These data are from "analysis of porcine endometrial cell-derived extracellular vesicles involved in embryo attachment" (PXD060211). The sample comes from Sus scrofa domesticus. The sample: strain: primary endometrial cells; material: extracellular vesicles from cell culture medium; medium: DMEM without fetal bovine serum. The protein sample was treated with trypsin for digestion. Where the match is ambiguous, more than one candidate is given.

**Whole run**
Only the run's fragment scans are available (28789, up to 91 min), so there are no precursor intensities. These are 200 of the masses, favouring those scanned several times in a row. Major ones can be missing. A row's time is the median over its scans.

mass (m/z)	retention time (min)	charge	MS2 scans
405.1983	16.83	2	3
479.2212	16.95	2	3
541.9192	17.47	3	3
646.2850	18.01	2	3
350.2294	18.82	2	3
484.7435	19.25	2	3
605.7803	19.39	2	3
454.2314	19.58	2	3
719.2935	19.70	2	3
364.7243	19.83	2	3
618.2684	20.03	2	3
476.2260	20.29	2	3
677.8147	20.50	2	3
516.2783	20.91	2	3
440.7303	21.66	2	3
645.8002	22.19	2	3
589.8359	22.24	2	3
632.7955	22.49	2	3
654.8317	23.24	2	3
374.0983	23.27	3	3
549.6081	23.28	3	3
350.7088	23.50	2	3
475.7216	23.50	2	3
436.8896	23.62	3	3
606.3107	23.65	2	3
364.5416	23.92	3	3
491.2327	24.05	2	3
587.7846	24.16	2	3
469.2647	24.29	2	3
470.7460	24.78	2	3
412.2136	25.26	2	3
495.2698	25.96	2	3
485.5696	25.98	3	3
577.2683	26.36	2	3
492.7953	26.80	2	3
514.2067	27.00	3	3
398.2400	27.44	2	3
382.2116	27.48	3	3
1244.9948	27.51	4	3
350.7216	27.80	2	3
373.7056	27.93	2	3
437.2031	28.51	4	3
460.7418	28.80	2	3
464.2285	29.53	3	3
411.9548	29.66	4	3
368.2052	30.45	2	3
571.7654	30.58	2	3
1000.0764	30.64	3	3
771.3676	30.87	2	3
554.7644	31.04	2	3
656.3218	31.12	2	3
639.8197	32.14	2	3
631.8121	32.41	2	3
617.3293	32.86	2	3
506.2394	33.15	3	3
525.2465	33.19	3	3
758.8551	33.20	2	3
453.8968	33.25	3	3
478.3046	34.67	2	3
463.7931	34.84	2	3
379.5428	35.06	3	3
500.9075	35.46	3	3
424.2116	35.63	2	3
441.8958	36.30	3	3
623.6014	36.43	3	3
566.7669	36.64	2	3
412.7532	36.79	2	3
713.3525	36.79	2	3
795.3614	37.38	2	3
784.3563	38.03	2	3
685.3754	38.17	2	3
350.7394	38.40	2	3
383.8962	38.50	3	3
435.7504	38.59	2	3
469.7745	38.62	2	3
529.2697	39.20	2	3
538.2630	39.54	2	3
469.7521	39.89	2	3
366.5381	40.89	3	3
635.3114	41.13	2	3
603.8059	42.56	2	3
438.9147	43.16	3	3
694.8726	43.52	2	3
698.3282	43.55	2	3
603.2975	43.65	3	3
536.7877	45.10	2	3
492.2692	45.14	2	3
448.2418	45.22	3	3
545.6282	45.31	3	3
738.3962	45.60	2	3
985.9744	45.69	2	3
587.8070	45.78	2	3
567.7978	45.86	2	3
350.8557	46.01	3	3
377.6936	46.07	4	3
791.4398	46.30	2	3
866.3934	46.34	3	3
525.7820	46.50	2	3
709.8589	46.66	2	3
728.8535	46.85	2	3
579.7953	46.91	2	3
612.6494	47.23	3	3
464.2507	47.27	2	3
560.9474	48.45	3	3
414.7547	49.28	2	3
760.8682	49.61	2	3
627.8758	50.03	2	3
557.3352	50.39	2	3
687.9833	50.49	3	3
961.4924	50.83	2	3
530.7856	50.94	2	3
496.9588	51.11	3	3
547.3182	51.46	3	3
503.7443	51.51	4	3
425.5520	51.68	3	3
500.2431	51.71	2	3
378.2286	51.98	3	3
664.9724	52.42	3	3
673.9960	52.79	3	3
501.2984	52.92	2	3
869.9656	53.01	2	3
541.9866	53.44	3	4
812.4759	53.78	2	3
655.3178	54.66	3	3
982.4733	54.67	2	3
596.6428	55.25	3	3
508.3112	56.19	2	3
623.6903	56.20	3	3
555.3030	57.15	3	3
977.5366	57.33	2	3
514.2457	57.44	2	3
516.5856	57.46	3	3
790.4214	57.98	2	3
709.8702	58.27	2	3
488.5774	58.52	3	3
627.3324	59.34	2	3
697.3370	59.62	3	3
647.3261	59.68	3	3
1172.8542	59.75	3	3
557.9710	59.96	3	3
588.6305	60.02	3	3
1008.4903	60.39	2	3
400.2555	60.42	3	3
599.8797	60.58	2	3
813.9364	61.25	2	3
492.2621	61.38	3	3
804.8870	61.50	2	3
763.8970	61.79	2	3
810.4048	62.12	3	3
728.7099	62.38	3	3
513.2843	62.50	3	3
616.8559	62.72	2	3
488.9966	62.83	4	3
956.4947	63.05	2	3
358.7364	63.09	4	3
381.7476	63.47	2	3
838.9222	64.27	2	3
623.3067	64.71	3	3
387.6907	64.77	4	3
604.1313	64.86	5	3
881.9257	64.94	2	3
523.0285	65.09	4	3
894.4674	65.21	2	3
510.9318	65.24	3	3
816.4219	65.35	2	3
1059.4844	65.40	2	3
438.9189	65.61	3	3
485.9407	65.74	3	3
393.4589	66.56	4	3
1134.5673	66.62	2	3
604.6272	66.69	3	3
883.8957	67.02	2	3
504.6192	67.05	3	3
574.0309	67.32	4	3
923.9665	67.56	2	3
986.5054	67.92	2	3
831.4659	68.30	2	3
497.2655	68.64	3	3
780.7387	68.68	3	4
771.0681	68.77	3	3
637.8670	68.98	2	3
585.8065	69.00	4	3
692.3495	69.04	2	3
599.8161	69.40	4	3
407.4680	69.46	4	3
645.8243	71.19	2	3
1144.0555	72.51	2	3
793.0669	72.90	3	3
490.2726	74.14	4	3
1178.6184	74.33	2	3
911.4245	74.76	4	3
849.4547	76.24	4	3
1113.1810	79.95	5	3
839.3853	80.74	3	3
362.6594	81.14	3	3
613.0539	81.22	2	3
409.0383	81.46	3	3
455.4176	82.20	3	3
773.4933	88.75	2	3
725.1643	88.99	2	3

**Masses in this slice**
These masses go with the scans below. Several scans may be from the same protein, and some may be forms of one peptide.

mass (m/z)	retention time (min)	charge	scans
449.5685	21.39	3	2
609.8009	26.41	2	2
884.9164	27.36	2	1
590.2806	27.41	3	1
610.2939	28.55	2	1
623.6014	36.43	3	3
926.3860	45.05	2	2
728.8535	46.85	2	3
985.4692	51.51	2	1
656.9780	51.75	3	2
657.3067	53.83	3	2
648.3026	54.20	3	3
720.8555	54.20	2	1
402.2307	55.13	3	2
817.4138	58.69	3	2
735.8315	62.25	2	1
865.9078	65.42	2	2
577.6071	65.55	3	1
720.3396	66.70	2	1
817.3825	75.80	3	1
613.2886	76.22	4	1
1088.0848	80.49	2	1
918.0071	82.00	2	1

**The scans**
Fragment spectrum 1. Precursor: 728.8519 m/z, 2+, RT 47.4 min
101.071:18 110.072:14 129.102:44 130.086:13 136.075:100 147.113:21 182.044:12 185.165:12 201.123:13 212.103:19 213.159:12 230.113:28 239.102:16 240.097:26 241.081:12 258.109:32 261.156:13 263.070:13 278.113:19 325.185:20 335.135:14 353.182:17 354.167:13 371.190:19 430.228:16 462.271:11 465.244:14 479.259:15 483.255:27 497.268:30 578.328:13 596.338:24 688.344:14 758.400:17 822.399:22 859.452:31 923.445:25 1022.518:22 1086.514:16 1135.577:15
Proposed peptides:
1. QELYTSLQM(ox)AEK | highly likely
Explained peaks: 136.075 is imm(Y); 129.102 is y1-H2O; 258.109 is b2; 859.452 is y8-CH4SO; 230.113 is a2; 240.097 is b2-H2O; 923.445 is y8; 1022.518 is y9-CH4SO; 822.399 is y7; 147.113 is y1; 371.190 is b3; 101.071 is a1; 353.182 is b3-H2O; 758.400 is y7-CH4SO; 1086.514 is y9; 430.228 is y4-CH4SO; 201.123 is SL internal; 130.086 is y1-NH3; 354.167 is b3-NH3; 241.081 is b2-NH3

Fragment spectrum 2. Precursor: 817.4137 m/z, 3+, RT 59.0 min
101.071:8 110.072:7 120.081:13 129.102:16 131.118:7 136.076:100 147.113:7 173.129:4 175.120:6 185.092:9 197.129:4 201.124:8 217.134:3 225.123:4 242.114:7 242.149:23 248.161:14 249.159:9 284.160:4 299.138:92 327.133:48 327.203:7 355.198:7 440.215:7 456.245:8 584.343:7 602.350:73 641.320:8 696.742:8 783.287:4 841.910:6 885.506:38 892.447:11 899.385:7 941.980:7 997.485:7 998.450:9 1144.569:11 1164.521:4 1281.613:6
Proposed peptides:
1. YYLQVTTVNSHGSDPSVPSGLTK | almost certain
Explained peaks: 136.076 is imm(Y); 299.138 is a2; 602.350 is y6; 327.133 is b2; 885.506 is y9; 242.149 is LQ internal; 129.102 is y1-H2O; 248.161 is y2; 892.447 is y18 2+; 1144.569 is y12; 185.092 is PS internal; 641.320 is y13 2+; 101.071 is imm(Q); 201.124 is y4-NH3 2+; 456.245 is PSGLT internal; 941.980 is y19 2+; 440.215 is b3; 147.113 is y1; 110.072 is imm(H); 242.114 is PSG internal; 997.485 is y20-NH3 2+; 584.343 is y6-H2O; 355.198 is PSGL internal; 841.910 is y17 2+; 284.160 is PSV internal; 197.129 is VP internal

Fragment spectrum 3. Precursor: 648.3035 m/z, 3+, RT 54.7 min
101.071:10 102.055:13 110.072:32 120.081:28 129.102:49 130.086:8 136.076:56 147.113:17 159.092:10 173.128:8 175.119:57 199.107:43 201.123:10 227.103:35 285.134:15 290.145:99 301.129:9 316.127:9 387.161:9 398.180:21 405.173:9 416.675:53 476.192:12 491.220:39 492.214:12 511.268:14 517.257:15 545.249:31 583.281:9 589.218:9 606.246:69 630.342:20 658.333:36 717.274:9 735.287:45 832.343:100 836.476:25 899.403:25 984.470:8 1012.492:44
Proposed peptides:
1. IPYHFPEAGVPENSN(deam)DR | more likely than not
2. IPYHFPEAGVPEN(deam)SNDR | less likely
Too few site-determining ions to place the modification firmly.
Explained peaks for the leading candidate: 832.343 is y7; 290.145 is y2; 606.246 is y5; 175.119 is y1; 136.076 is imm(Y); 416.675 is y7 2+; 735.287 is y6; 1012.492 is b9; 199.107 is PE-CO internal; 658.333 is b5; 227.103 is PE internal; 110.072 is imm(H); 545.249 is PYHF internal; 120.081 is imm(F); 398.180 is PYH internal; 630.342 is a5; 285.134 is HF internal; 511.268 is b4; 102.055 is imm(E); 405.173 is y3; 387.161 is y3-H2O; 717.274 is y6-H2O; 589.218 is y5-NH3; 301.129 is YH internal

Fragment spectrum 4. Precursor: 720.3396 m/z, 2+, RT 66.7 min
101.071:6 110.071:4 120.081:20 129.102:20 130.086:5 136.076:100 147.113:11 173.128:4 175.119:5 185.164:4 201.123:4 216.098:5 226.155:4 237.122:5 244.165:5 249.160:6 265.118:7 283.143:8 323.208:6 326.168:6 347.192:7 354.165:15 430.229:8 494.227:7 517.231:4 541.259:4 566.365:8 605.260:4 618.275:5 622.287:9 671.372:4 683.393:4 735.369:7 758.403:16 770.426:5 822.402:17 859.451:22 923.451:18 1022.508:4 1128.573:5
Against scan 1, the neutral mass is about 17.02 Da lighter. The peaks in common include that scan's y1, y7 and y8. Shifted by that mass: scan 1's b3 to 354.165.
Proposed peptides:
1. (pyro)-QELYTSLQM(ox)AEK | almost certain
Explained peaks: 136.076 is imm(Y); 859.451 is y8-CH4SO; 129.102 is y1-H2O; 923.451 is y8; 822.402 is y7; 758.403 is y7-CH4SO; 354.165 is b3; 147.113 is y1; 622.287 is y5; 430.229 is y4-CH4SO; 265.118 is YT internal; 735.369 is y6; 347.192 is y3; 494.227 is y4; 101.071 is imm(Q); 326.168 is a3; 618.275 is b5; 130.086 is y1-NH3; 237.122 is YT-CO internal; 671.372 is y6-CH4SO; 173.128 is SL-CO internal; 201.123 is SL internal; 517.231 is b4; 1022.508 is y9-CH4SO; 605.260 is y5-NH3

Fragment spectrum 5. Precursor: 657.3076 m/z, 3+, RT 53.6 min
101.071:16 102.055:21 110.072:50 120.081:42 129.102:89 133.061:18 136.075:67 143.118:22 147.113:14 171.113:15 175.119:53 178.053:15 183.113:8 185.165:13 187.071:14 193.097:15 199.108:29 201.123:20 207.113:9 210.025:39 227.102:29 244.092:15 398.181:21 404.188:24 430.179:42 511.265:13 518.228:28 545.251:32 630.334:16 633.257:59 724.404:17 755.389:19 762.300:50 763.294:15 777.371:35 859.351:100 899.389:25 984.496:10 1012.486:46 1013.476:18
Proposed peptides:
1. IPYHFPEAGVPEN(deam)NNDR | more likely than not
2. IPYHFPEAGVPENN(deam)NDR | less likely
Too few site-determining ions to place the modification firmly.
Explained peaks for the leading candidate: 859.351 is y7; 136.075 is imm(Y); 633.257 is y5; 175.119 is y1; 762.300 is y6; 110.072 is imm(H); 1012.486 is b9; 430.179 is y7 2+; 120.081 is imm(F); 545.251 is PYHF internal; 227.102 is PE internal; 199.108 is PE-CO internal; 518.228 is y4; 404.188 is y3; 398.181 is PYH internal; 102.055 is imm(E); 755.389 is b6; 511.265 is b4; 984.496 is a9

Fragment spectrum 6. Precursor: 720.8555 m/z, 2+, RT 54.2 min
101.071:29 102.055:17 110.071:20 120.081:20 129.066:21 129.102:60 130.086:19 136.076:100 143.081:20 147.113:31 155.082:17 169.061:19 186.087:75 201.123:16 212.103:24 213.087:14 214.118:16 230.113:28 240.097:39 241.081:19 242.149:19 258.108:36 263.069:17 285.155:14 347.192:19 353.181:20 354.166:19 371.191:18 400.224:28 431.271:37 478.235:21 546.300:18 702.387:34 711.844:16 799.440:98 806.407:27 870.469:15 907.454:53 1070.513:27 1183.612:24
Against scan 1, the neutral mass is about 15.99 Da lighter. Shared peaks include scan 1's b2, b3 and y1. Moved by the same mass: that scan's y7 to 806.407, y8 to 907.454, y9 to 1070.513.
Proposed peptides:
1. QELYTSLQMAEK | almost certain
Explained peaks: 136.076 is imm(Y); 129.102 is y1-H2O; 907.454 is y8; 240.097 is b2-H2O; 258.108 is b2; 147.113 is y1; 101.071 is a1; 230.113 is a2; 806.407 is y7; 1070.513 is y9; 1183.612 is y10; 478.235 is y4; 353.181 is b3-H2O; 242.149 is LQ internal; 347.192 is y3; 130.086 is y1-NH3; 354.166 is b3-NH3; 241.081 is b2-NH3; 371.191 is b3; 102.055 is imm(E); 201.123 is SL internal; 711.844 is parent-H2O 2+

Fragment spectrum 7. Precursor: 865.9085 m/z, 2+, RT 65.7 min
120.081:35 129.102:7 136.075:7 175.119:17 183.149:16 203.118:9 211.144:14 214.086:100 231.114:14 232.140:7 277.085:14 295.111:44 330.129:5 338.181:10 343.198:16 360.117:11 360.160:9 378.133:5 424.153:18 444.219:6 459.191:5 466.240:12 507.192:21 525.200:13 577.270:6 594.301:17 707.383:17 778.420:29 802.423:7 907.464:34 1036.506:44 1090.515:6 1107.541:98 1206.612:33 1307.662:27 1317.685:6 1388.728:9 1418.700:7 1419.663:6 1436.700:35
Proposed peptides:
1. FM(ox)ETVAEEALQQYR | almost certain
Explained peaks: 1107.541 is y9; 295.111 is b2; 1036.506 is y8; 1436.700 is y12; 120.081 is imm(F); 907.464 is y7; 1206.612 is y10; 778.420 is y6; 1307.662 is y11; 507.192 is b4-H2O; 424.153 is b3; 594.301 is y4; 707.383 is y5; 175.119 is y1; 277.085 is M(ox)E internal; 231.114 is b2-CH4SO; 525.200 is b4; 466.240 is y3; 338.181 is y2; 136.075 is imm(Y); 1418.700 is y12-H2O; 1419.663 is y12-NH3; 1090.515 is y9-NH3; 577.270 is y4-NH3; 330.129 is AEE internal; 378.133 is M(ox)ET internal

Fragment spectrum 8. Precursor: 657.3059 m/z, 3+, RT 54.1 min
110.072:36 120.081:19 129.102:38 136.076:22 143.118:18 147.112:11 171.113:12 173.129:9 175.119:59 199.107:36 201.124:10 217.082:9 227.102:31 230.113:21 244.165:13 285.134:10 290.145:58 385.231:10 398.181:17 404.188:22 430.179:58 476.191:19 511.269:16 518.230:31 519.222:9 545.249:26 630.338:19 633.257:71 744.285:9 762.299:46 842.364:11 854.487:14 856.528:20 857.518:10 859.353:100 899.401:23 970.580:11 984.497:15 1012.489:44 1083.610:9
Proposed peptides:
1. IPYHFPEAGVPEN(deam)NNDR | more likely than not
2. IPYHFPEAGVPENN(deam)NDR | less likely
3. IPYHFPEAGVPENNN(deam)DR | less likely
Too few site-determining ions to place the modification firmly.
Explained peaks for the leading candidate: 859.353 is y7; 633.257 is y5; 175.119 is y1; 430.179 is y7 2+; 290.145 is y2; 762.299 is y6; 1012.489 is b9; 199.107 is PE-CO internal; 110.072 is imm(H); 518.230 is y4; 227.102 is PE internal; 545.249 is PYHF internal; 136.076 is imm(Y); 404.188 is y3; 120.081 is imm(F); 398.181 is PYH internal; 511.269 is b4; 984.497 is a9; 285.134 is HF internal; 744.285 is y6-H2O

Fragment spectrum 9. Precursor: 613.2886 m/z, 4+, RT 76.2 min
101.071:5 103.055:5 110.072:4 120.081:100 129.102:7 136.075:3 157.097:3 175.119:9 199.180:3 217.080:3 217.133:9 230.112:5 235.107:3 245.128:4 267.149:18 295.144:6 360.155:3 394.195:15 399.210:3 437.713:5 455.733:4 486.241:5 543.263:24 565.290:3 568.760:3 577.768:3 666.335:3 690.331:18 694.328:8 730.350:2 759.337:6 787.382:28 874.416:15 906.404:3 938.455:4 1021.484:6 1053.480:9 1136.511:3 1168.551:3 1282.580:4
Proposed peptides:
1. FFNREPFDTQFFSPFGSSHR | almost certain
Explained peaks: 120.081 is imm(F); 787.382 is y7; 543.263 is y5; 267.149 is a2; 690.331 is y6; 874.416 is y8; 394.195 is y7 2+; 175.119 is y1; 217.133 is PF-CO internal; 1053.480 is b8; 694.328 is b5; 295.144 is b2; 1021.484 is y9; 759.337 is b19 3+; 486.241 is y4; 101.071 is imm(Q); 437.713 is y8 2+; 230.112 is TQ internal; 110.072 is imm(H); 245.128 is PF internal; 1282.580 is b10; 938.455 is b7; 577.768 is b9 2+; 235.107 is FS internal; 399.210 is y3; 568.760 is b9-H2O 2+; 360.155 is PFD internal; 1168.551 is y10; 666.335 is a5; 1136.511 is b9-H2O; 565.290 is b4; 217.080 is DT internal

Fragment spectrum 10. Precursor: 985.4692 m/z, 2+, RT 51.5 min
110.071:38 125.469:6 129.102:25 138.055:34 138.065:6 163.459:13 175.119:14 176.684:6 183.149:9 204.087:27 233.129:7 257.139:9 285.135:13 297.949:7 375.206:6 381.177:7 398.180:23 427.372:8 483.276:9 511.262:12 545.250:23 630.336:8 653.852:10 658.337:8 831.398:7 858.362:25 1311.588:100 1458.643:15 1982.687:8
Proposed peptides:
1. IPYHFPEAGVPENNNDR at M+1 | highly likely
Explained peaks: 1311.588 is y12; 110.071 is imm(H); 858.362 is y7; 398.180 is PYH internal; 545.250 is PYHF internal; 1458.643 is y13; 175.119 is y1; 285.135 is HF internal; 511.262 is b4; 183.149 is a2; 257.139 is HF-CO internal; 630.336 is a5; 658.337 is b5; 831.398 is b15-H2O 2+

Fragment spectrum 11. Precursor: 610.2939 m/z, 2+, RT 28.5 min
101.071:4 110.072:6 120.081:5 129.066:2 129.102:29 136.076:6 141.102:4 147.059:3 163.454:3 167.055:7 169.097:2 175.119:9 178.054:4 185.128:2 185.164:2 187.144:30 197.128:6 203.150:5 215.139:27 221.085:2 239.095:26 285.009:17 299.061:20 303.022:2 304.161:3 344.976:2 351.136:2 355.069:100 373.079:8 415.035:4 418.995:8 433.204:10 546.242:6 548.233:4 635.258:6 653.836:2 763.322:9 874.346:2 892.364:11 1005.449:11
Proposed peptides:
1. TLIEQSN(deam)EER | almost certain
Explained peaks: 187.144 is a2; 215.139 is b2; 1005.449 is y8; 892.364 is y7; 433.204 is y3; 763.322 is y6; 175.119 is y1; 197.128 is b2-H2O; 635.258 is y5; 548.233 is y4; 101.071 is imm(Q); 304.161 is y2; 874.346 is y7-H2O

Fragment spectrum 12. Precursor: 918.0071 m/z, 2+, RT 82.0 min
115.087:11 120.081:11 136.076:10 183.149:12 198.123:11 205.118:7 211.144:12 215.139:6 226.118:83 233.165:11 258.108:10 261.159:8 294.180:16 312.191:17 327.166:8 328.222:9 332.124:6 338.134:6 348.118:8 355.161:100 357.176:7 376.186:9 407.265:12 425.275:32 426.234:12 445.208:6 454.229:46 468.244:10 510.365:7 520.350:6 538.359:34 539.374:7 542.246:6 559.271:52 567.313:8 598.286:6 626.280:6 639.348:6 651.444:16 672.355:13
Proposed peptides:
1. LFDSYPITLIIPQEVS | more likely than not
Explained peaks: 355.161 is PQE internal; 559.271 is y5; 454.229 is PQEV internal; 538.359 is PITLI internal; 425.275 is PITL internal; 312.191 is PIT internal; 651.444 is PITLII internal; 294.180 is PIT-H2O internal; 672.355 is y6; 233.165 is a2; 120.081 is imm(F); 468.244 is IPQE internal; 136.076 is imm(Y); 328.222 is ITL internal; 376.186 is b3; 261.159 is b2; 357.176 is QEV internal; 205.118 is y2; 445.208 is b4-H2O; 598.286 is a5; 542.246 is y5-NH3; 626.280 is b5

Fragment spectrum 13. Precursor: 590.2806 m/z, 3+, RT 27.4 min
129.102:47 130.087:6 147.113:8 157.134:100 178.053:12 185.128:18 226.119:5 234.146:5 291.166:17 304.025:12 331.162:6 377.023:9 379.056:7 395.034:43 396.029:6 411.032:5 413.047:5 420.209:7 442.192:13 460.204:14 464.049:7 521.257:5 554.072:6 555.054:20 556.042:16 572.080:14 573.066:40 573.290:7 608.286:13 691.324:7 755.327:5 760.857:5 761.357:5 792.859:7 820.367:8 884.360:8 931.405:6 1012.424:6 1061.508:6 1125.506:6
Proposed peptides:
1. AISDKELQEM(ox)STEGSK | almost certain
Explained peaks: 157.134 is a2; 129.102 is y1-H2O; 185.128 is b2; 291.166 is y3; 460.204 is SDKE internal; 608.286 is y6; 820.367 is y8-CH4SO; 884.360 is y8; 147.113 is y1; 691.324 is y7-CH4SO; 792.859 is y14 2+; 420.209 is y4; 1061.508 is y10-CH4SO; 331.162 is SDK internal; 1125.506 is y10; 1012.424 is y9; 130.087 is y1-NH3; 761.357 is y14-CH4SO 2+ 13C; 755.327 is y7; 760.857 is y14-CH4SO 2+; 234.146 is y2; 521.257 is y5

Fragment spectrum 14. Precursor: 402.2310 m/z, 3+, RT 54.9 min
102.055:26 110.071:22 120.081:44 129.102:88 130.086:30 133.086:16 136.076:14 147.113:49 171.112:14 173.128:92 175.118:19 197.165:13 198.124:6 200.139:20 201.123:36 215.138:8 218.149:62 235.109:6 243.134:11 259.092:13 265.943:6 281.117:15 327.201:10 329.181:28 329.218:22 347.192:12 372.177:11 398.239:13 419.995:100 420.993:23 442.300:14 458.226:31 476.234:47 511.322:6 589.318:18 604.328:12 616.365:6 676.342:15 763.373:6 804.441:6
Proposed peptides:
1. KSLLSSLEEAK | almost certain
Explained peaks: 129.102 is y1-H2O; 218.149 is y2; 147.113 is y1; 476.234 is y4; 201.123 is y2-NH3; 458.226 is y4-H2O; 130.086 is y1-NH3; 329.181 is y3-H2O; 102.055 is imm(E); 329.218 is b3; 200.139 is y2-H2O; 589.318 is y5; 442.300 is b4; 347.192 is y3; 372.177 is LEE internal; 616.365 is b6; 198.124 is b2-H2O; 511.322 is b5-H2O

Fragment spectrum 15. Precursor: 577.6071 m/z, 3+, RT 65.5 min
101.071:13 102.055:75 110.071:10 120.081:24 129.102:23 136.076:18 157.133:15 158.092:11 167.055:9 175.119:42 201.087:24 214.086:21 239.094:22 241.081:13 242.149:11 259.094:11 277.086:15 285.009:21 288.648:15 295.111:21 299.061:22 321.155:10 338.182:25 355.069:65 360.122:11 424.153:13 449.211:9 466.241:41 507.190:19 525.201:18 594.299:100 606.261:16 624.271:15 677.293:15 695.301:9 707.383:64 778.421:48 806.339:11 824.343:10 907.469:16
Same neutral mass as scan 7, at another charge and at about the same time. Recurring here: scan 7's b4, y1, y2, y3, y4, y5, y6 and y7.
Proposed peptides:
1. FM(ox)ETVAEEALQQYR | almost certain
Explained peaks: 594.299 is y4; 102.055 is imm(E); 707.383 is y5; 778.421 is y6; 175.119 is y1; 466.241 is y3; 338.182 is y2; 120.081 is imm(F); 201.087 is AE internal; 295.111 is b2; 507.190 is b4-H2O; 525.201 is b4; 136.076 is imm(Y); 907.469 is y7; 606.261 is b5-H2O; 677.293 is b6-H2O; 624.271 is b5; 277.086 is M(ox)E internal; 424.153 is b3; 101.071 is imm(Q); 241.081 is EE-H2O internal; 242.149 is LQ internal; 259.094 is EE internal; 806.339 is b7-H2O; 158.092 is y1-NH3; 321.155 is y2-NH3; 824.343 is b7; 449.211 is y3-NH3; 695.301 is b6

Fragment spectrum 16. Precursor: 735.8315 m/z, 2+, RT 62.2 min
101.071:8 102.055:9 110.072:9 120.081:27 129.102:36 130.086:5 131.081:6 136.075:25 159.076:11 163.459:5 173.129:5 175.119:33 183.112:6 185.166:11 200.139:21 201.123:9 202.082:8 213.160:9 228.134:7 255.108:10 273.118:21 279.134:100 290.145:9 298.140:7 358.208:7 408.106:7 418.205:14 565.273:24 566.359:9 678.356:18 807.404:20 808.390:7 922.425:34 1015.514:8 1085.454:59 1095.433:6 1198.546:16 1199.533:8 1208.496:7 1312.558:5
Proposed peptides:
1. ASNIM(diox)DELFQDR | highly likely
Explained peaks: 1085.454 is y8; 922.425 is y7; 175.119 is y1; 120.081 is imm(F); 565.273 is y4; 200.139 is NI-CO internal; 273.118 is b3; 807.404 is y6; 678.356 is y5; 1198.546 is y9; 418.205 is y3; 159.076 is b2; 255.108 is b3-H2O; 290.145 is y2; 102.055 is imm(E); 202.082 is SN internal; 101.071 is imm(Q); 228.134 is NI internal; 408.106 is M(diox)DE internal; 131.081 is a2

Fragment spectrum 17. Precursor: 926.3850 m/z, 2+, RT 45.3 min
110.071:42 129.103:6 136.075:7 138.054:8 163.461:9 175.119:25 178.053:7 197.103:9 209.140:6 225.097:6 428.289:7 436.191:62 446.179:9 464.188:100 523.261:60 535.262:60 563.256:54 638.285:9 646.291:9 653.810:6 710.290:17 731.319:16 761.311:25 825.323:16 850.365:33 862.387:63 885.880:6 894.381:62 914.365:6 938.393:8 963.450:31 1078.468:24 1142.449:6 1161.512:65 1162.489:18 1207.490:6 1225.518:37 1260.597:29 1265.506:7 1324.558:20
Proposed peptides:
1. (pyro)-QQSHVM(ox)DIM(ox)EDSFNR | almost certain
Explained peaks: 464.188 is b4; 894.381 is parent-CH4SO 2+; 436.191 is a4; 523.261 is y4; 535.262 is a5; 563.256 is b5; 110.071 is imm(H); 1225.518 is y10-CH4SO; 850.365 is y7-CH4SO; 963.450 is y8-CH4SO; 175.119 is y1; 710.290 is b6; 825.323 is b7; 446.179 is b4-H2O; 646.291 is b6-CH4SO; 638.285 is y5; 938.393 is b8; 1265.506 is b11-CH4SO; 914.365 is y7

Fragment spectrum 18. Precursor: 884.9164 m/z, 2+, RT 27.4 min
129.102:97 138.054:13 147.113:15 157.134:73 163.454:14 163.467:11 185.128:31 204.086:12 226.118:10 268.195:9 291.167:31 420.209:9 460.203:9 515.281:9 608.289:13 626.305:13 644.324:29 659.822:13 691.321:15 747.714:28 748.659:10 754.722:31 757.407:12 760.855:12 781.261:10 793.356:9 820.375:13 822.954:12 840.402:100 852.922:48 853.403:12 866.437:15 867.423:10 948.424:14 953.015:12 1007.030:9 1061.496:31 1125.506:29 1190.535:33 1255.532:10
The same neutral mass as scan 13, in a different charge state and at about the same time. Shared peaks include scan 13's b2, y1, y3, y4, y6 and y10.
Proposed peptides:
1. AISDKELQEM(ox)STEGSK | almost certain
Explained peaks: 840.402 is y15-H2O 2+; 129.102 is y1-H2O; 157.134 is a2; 852.922 is parent-CH4SO 2+; 291.167 is y3; 185.128 is b2; 644.324 is b6; 1125.506 is y10; 691.321 is y7-CH4SO; 147.113 is y1; 948.424 is y9-CH4SO; 608.289 is y6; 757.407 is b7; 420.209 is y4; 460.203 is SDKE internal; 515.281 is b5

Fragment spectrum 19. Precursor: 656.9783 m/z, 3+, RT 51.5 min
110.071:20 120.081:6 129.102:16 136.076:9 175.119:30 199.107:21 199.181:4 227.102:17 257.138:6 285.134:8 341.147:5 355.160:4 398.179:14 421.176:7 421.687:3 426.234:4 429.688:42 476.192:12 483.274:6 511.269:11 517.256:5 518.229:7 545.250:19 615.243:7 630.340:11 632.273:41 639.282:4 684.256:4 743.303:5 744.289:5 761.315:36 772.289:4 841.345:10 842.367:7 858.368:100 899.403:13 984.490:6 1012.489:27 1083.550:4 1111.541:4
Proposed peptides:
1. IPYHFPEAGVPENNNDR | highly likely
Explained peaks: 858.368 is y7; 429.688 is y7 2+; 632.273 is y5; 761.315 is y6; 175.119 is y1; 1012.489 is b9; 199.107 is PE-CO internal; 110.071 is imm(H); 545.250 is PYHF internal; 227.102 is PE internal; 398.179 is PYH internal; 511.269 is b4; 841.345 is y7-NH3; 136.076 is imm(Y); 285.134 is HF internal; 518.229 is y4; 421.176 is y7-NH3 2+; 615.243 is y5-NH3; 483.274 is a4; 120.081 is imm(F); 984.490 is a9; 257.138 is HF-CO internal; 341.147 is PEN internal; 743.303 is y6-H2O; 744.289 is y6-NH3; 355.160 is PEAG internal; 684.256 is PENNND internal

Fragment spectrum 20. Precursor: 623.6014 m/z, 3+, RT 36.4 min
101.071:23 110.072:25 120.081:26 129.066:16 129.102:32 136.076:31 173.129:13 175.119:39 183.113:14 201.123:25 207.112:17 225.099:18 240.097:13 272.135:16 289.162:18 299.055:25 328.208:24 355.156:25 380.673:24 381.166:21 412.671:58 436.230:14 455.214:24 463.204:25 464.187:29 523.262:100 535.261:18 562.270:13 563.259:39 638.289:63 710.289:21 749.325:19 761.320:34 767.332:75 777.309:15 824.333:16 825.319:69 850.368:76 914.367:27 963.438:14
Relative to scan 17, the neutral mass is about 17.03 Da heavier. The peaks in common include that scan's y1, y4, y5 and y7.
Proposed peptides:
1. QQSHVM(ox)DIM(ox)EDSFNR | almost certain
Explained peaks: 523.262 is y4; 850.368 is y7-CH4SO; 767.332 is y6; 825.319 is b7-NH3; 638.289 is y5; 412.671 is b7-H2O 2+; 563.259 is b5-NH3; 175.119 is y1; 464.187 is b4-NH3; 914.367 is y7; 120.081 is imm(F); 110.072 is imm(H); 355.156 is b6-H2O 2+; 463.204 is b4-H2O; 101.071 is a1; 710.289 is b6-NH3; 749.325 is y6-H2O; 289.162 is y2; 225.099 is SH internal; 272.135 is y2-NH3; 824.333 is b7-H2O; 436.230 is y3; 562.270 is b5-H2O; 240.097 is b2-NH3

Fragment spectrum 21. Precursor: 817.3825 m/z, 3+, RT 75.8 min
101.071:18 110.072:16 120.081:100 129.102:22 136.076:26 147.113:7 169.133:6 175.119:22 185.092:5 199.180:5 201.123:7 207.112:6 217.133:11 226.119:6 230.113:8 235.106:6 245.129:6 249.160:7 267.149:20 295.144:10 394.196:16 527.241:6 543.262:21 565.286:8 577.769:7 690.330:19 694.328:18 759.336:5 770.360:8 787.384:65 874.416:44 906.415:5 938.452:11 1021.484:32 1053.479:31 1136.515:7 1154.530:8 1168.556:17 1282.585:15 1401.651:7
Same neutral mass as scan 9, in a different charge state and at about the same time. The peaks in common include scan 9's y1, y5, y6, y7, y7 2+, y8, y9 and y10.
Proposed peptides:
1. FFNREPFDTQFFSPFGSSHR | almost certain
Explained peaks: 120.081 is imm(F); 787.384 is y7; 874.416 is y8; 1021.484 is y9; 1053.479 is b8; 175.119 is y1; 543.262 is y5; 267.149 is a2; 690.330 is y6; 694.328 is b5; 101.071 is imm(Q); 1168.556 is y10; 394.196 is y7 2+; 110.072 is imm(H); 1282.585 is b10; 217.133 is PF-CO internal; 938.452 is b7; 295.144 is b2; 565.286 is b4; 1154.530 is b9; 770.360 is y7-NH3; 230.113 is TQ internal; 577.769 is b9 2+; 1136.515 is b9-H2O; 235.106 is FS internal; 527.241 is b8 2+; 207.112 is FS-CO internal; 245.129 is PF internal; 185.092 is SP internal

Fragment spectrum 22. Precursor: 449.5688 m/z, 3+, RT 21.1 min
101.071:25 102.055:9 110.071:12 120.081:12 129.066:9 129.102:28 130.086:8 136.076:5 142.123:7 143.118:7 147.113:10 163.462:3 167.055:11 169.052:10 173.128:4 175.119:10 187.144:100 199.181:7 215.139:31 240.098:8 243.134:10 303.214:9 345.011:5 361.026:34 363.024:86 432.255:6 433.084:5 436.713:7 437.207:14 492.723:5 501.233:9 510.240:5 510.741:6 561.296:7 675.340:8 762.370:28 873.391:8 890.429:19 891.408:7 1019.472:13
Compared with scan 11, this peptide measures about 127.11 Da heavier. The peaks in common include that scan's b2. Shifted by that mass: that scan's y4 to 675.340 (y5 here), y5 to 762.370 (y6 here), y6 to 890.429 (y7 here), y7 to 1019.472 (y8 here).
Proposed peptides:
1. TLIEQSNEERK | almost certain
Explained peaks: 187.144 is a2; 215.139 is b2; 762.370 is y6; 129.102 is y1-H2O; 101.071 is imm(Q); 890.429 is y7; 437.207 is y7-NH3 2+; 1019.472 is y8; 147.113 is y1; 243.134 is IE internal; 501.233 is y8-H2O 2+; 303.214 is y2; 102.055 is imm(E); 675.340 is y5; 130.086 is y1-NH3; 436.713 is y7-H2O 2+; 561.296 is y4; 432.255 is y3; 510.741 is y8 2+ 13C; 510.240 is y8 2+

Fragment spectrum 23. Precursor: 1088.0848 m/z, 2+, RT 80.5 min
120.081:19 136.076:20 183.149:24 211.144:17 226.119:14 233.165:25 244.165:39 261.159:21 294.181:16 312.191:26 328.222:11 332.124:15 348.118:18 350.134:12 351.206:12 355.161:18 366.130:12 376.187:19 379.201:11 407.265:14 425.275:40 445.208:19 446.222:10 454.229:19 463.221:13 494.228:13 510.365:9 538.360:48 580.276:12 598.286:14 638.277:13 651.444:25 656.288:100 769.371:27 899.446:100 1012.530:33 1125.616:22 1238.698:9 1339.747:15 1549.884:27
Proposed peptides:
1. LFDSYPITLIIPQEVSDPK | almost certain
Explained peaks: 656.288 is PQEVSD internal; 899.446 is y8; 538.360 is PITLI internal; 425.275 is PITL internal; 244.165 is y2; 1012.530 is y9; 1549.884 is y14; 312.191 is PIT internal; 651.444 is PITLII internal; 233.165 is a2; 183.149 is PI-CO internal; 1125.616 is y10; 261.159 is b2; 136.076 is imm(Y); 120.081 is imm(F); 376.187 is b3; 445.208 is b4-H2O; 454.229 is PQEV internal; 348.118 is DSY-H2O internal; 355.161 is PQE internal; 211.144 is PI internal; 294.181 is PIT-H2O internal; 332.124 is FDS-H2O internal; 1339.747 is y12; 226.119 is PQ internal; 463.221 is b4; 350.134 is FDS internal; 366.130 is DSY internal; 328.222 is ITL internal; 446.222 is y4; 1238.698 is y11

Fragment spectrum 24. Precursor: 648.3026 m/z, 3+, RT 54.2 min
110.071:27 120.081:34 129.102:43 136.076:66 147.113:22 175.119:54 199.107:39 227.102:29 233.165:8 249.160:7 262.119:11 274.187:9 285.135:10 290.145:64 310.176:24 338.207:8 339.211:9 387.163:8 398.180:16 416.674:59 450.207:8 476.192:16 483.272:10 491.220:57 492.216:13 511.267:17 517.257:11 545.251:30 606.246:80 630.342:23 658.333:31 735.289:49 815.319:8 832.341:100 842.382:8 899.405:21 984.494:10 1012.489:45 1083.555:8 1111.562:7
Proposed peptides:
1. IPYHFPEAGVPEN(deam)SNDR | highly likely
2. IPYHFPEAGVPENSN(deam)DR | less likely
Too few site-determining ions to place the modification firmly.
Explained peaks for the leading candidate: 832.341 is y7; 606.246 is y5; 136.076 is imm(Y); 290.145 is y2; 416.674 is y7 2+; 491.220 is y4; 175.119 is y1; 735.289 is y6; 1012.489 is b9; 199.107 is PE-CO internal; 120.081 is imm(F); 658.333 is b5; 545.251 is PYHF internal; 227.102 is PE internal; 110.071 is imm(H); 630.342 is a5; 511.267 is b4; 398.180 is PYH internal; 483.272 is a4; 285.135 is HF internal; 984.494 is a9; 1083.555 is a10; 815.319 is y7-NH3; 387.163 is y3-NH3; 1111.562 is b10

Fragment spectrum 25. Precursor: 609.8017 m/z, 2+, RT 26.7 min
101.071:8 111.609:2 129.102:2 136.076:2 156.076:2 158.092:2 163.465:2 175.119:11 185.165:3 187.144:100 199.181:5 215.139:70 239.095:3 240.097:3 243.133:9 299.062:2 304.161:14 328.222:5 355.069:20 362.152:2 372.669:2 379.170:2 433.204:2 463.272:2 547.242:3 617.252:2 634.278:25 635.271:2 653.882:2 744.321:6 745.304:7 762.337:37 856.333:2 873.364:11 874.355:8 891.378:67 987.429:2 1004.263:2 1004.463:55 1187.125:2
Compared with scan 11, this peptide measures about 0.98 Da lighter. The peaks in common include scan 11's b2, y1, y2 and y3. Shifted by that mass: scan 11's y4 to 547.242, y5 to 634.278, y6 to 762.337, y7 to 891.378, y8 to 1004.463.
Proposed peptides:
1. TLIEQSNEER | almost certain
Explained peaks: 187.144 is a2; 215.139 is b2; 891.378 is y7; 1004.463 is y8; 762.337 is y6; 634.278 is y5; 304.161 is y2; 873.364 is y7-H2O; 175.119 is y1; 243.133 is IE internal; 101.071 is imm(Q); 874.355 is y7-NH3; 745.304 is y6-NH3; 744.321 is y6-H2O; 328.222 is b3; 547.242 is y4; 987.429 is y8-NH3; 433.204 is y3; 617.252 is y5-NH3; 372.669 is y6-H2O 2+; 158.092 is y1-NH3

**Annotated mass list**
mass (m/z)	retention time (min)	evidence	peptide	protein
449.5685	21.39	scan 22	TLIEQSNEERK	CLU
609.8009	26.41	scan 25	TLIEQSNEER	CLU
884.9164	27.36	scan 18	AISDKELQEM(ox)STEGSK	CLU
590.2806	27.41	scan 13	AISDKELQEM(ox)STEGSK	CLU
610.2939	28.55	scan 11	TLIEQSN(deam)EER	CLU
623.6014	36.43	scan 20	QQSHVM(ox)DIM(ox)EDSFNR	CLU
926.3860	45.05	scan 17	(pyro)-QQSHVM(ox)DIM(ox)EDSFNR	CLU
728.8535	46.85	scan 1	QELYTSLQM(ox)AEK	CLU
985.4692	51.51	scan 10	IPYHFPEAGVPENNNDR at M+1	a variant or close relative of CLU
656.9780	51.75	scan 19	IPYHFPEAGVPENNNDR	a variant or close relative of CLU
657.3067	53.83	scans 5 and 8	IPYHFPEAGVPEN(deam)NNDR (site uncertain)	a variant or close relative of CLU
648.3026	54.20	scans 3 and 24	IPYHFPEAGVPEN(deam)SNDR (site uncertain)	CLU
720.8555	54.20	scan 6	QELYTSLQMAEK	CLU
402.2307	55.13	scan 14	KSLLSSLEEAK	CLU
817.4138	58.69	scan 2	YYLQVTTVNSHGSDPSVPSGLTK	CLU
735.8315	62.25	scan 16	ASNIM(diox)DELFQDR	CLU
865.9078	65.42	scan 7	FM(ox)ETVAEEALQQYR	CLU
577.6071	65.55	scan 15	FM(ox)ETVAEEALQQYR	CLU
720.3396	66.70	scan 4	(pyro)-QELYTSLQM(ox)AEK	CLU
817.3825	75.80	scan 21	FFNREPFDTQFFSPFGSSHR	CLU
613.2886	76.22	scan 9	FFNREPFDTQFFSPFGSSHR	CLU
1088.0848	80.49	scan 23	LFDSYPITLIIPQEVSDPK	CLU
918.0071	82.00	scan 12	LFDSYPITLIIPQEVS (uncertain)	CLU, if the peptide is right

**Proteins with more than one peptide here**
- Scans 1, 2, 3, 4, 5, 6, 7, 8, 9, 10, 11, 13, 14, 15, 16, 17, 18, 19, 20, 21, 22, 23, 24 and 25: 13 peptides of Clusterin (CLU, Q29549) or of its close relatives. Scan 12 may belong here too.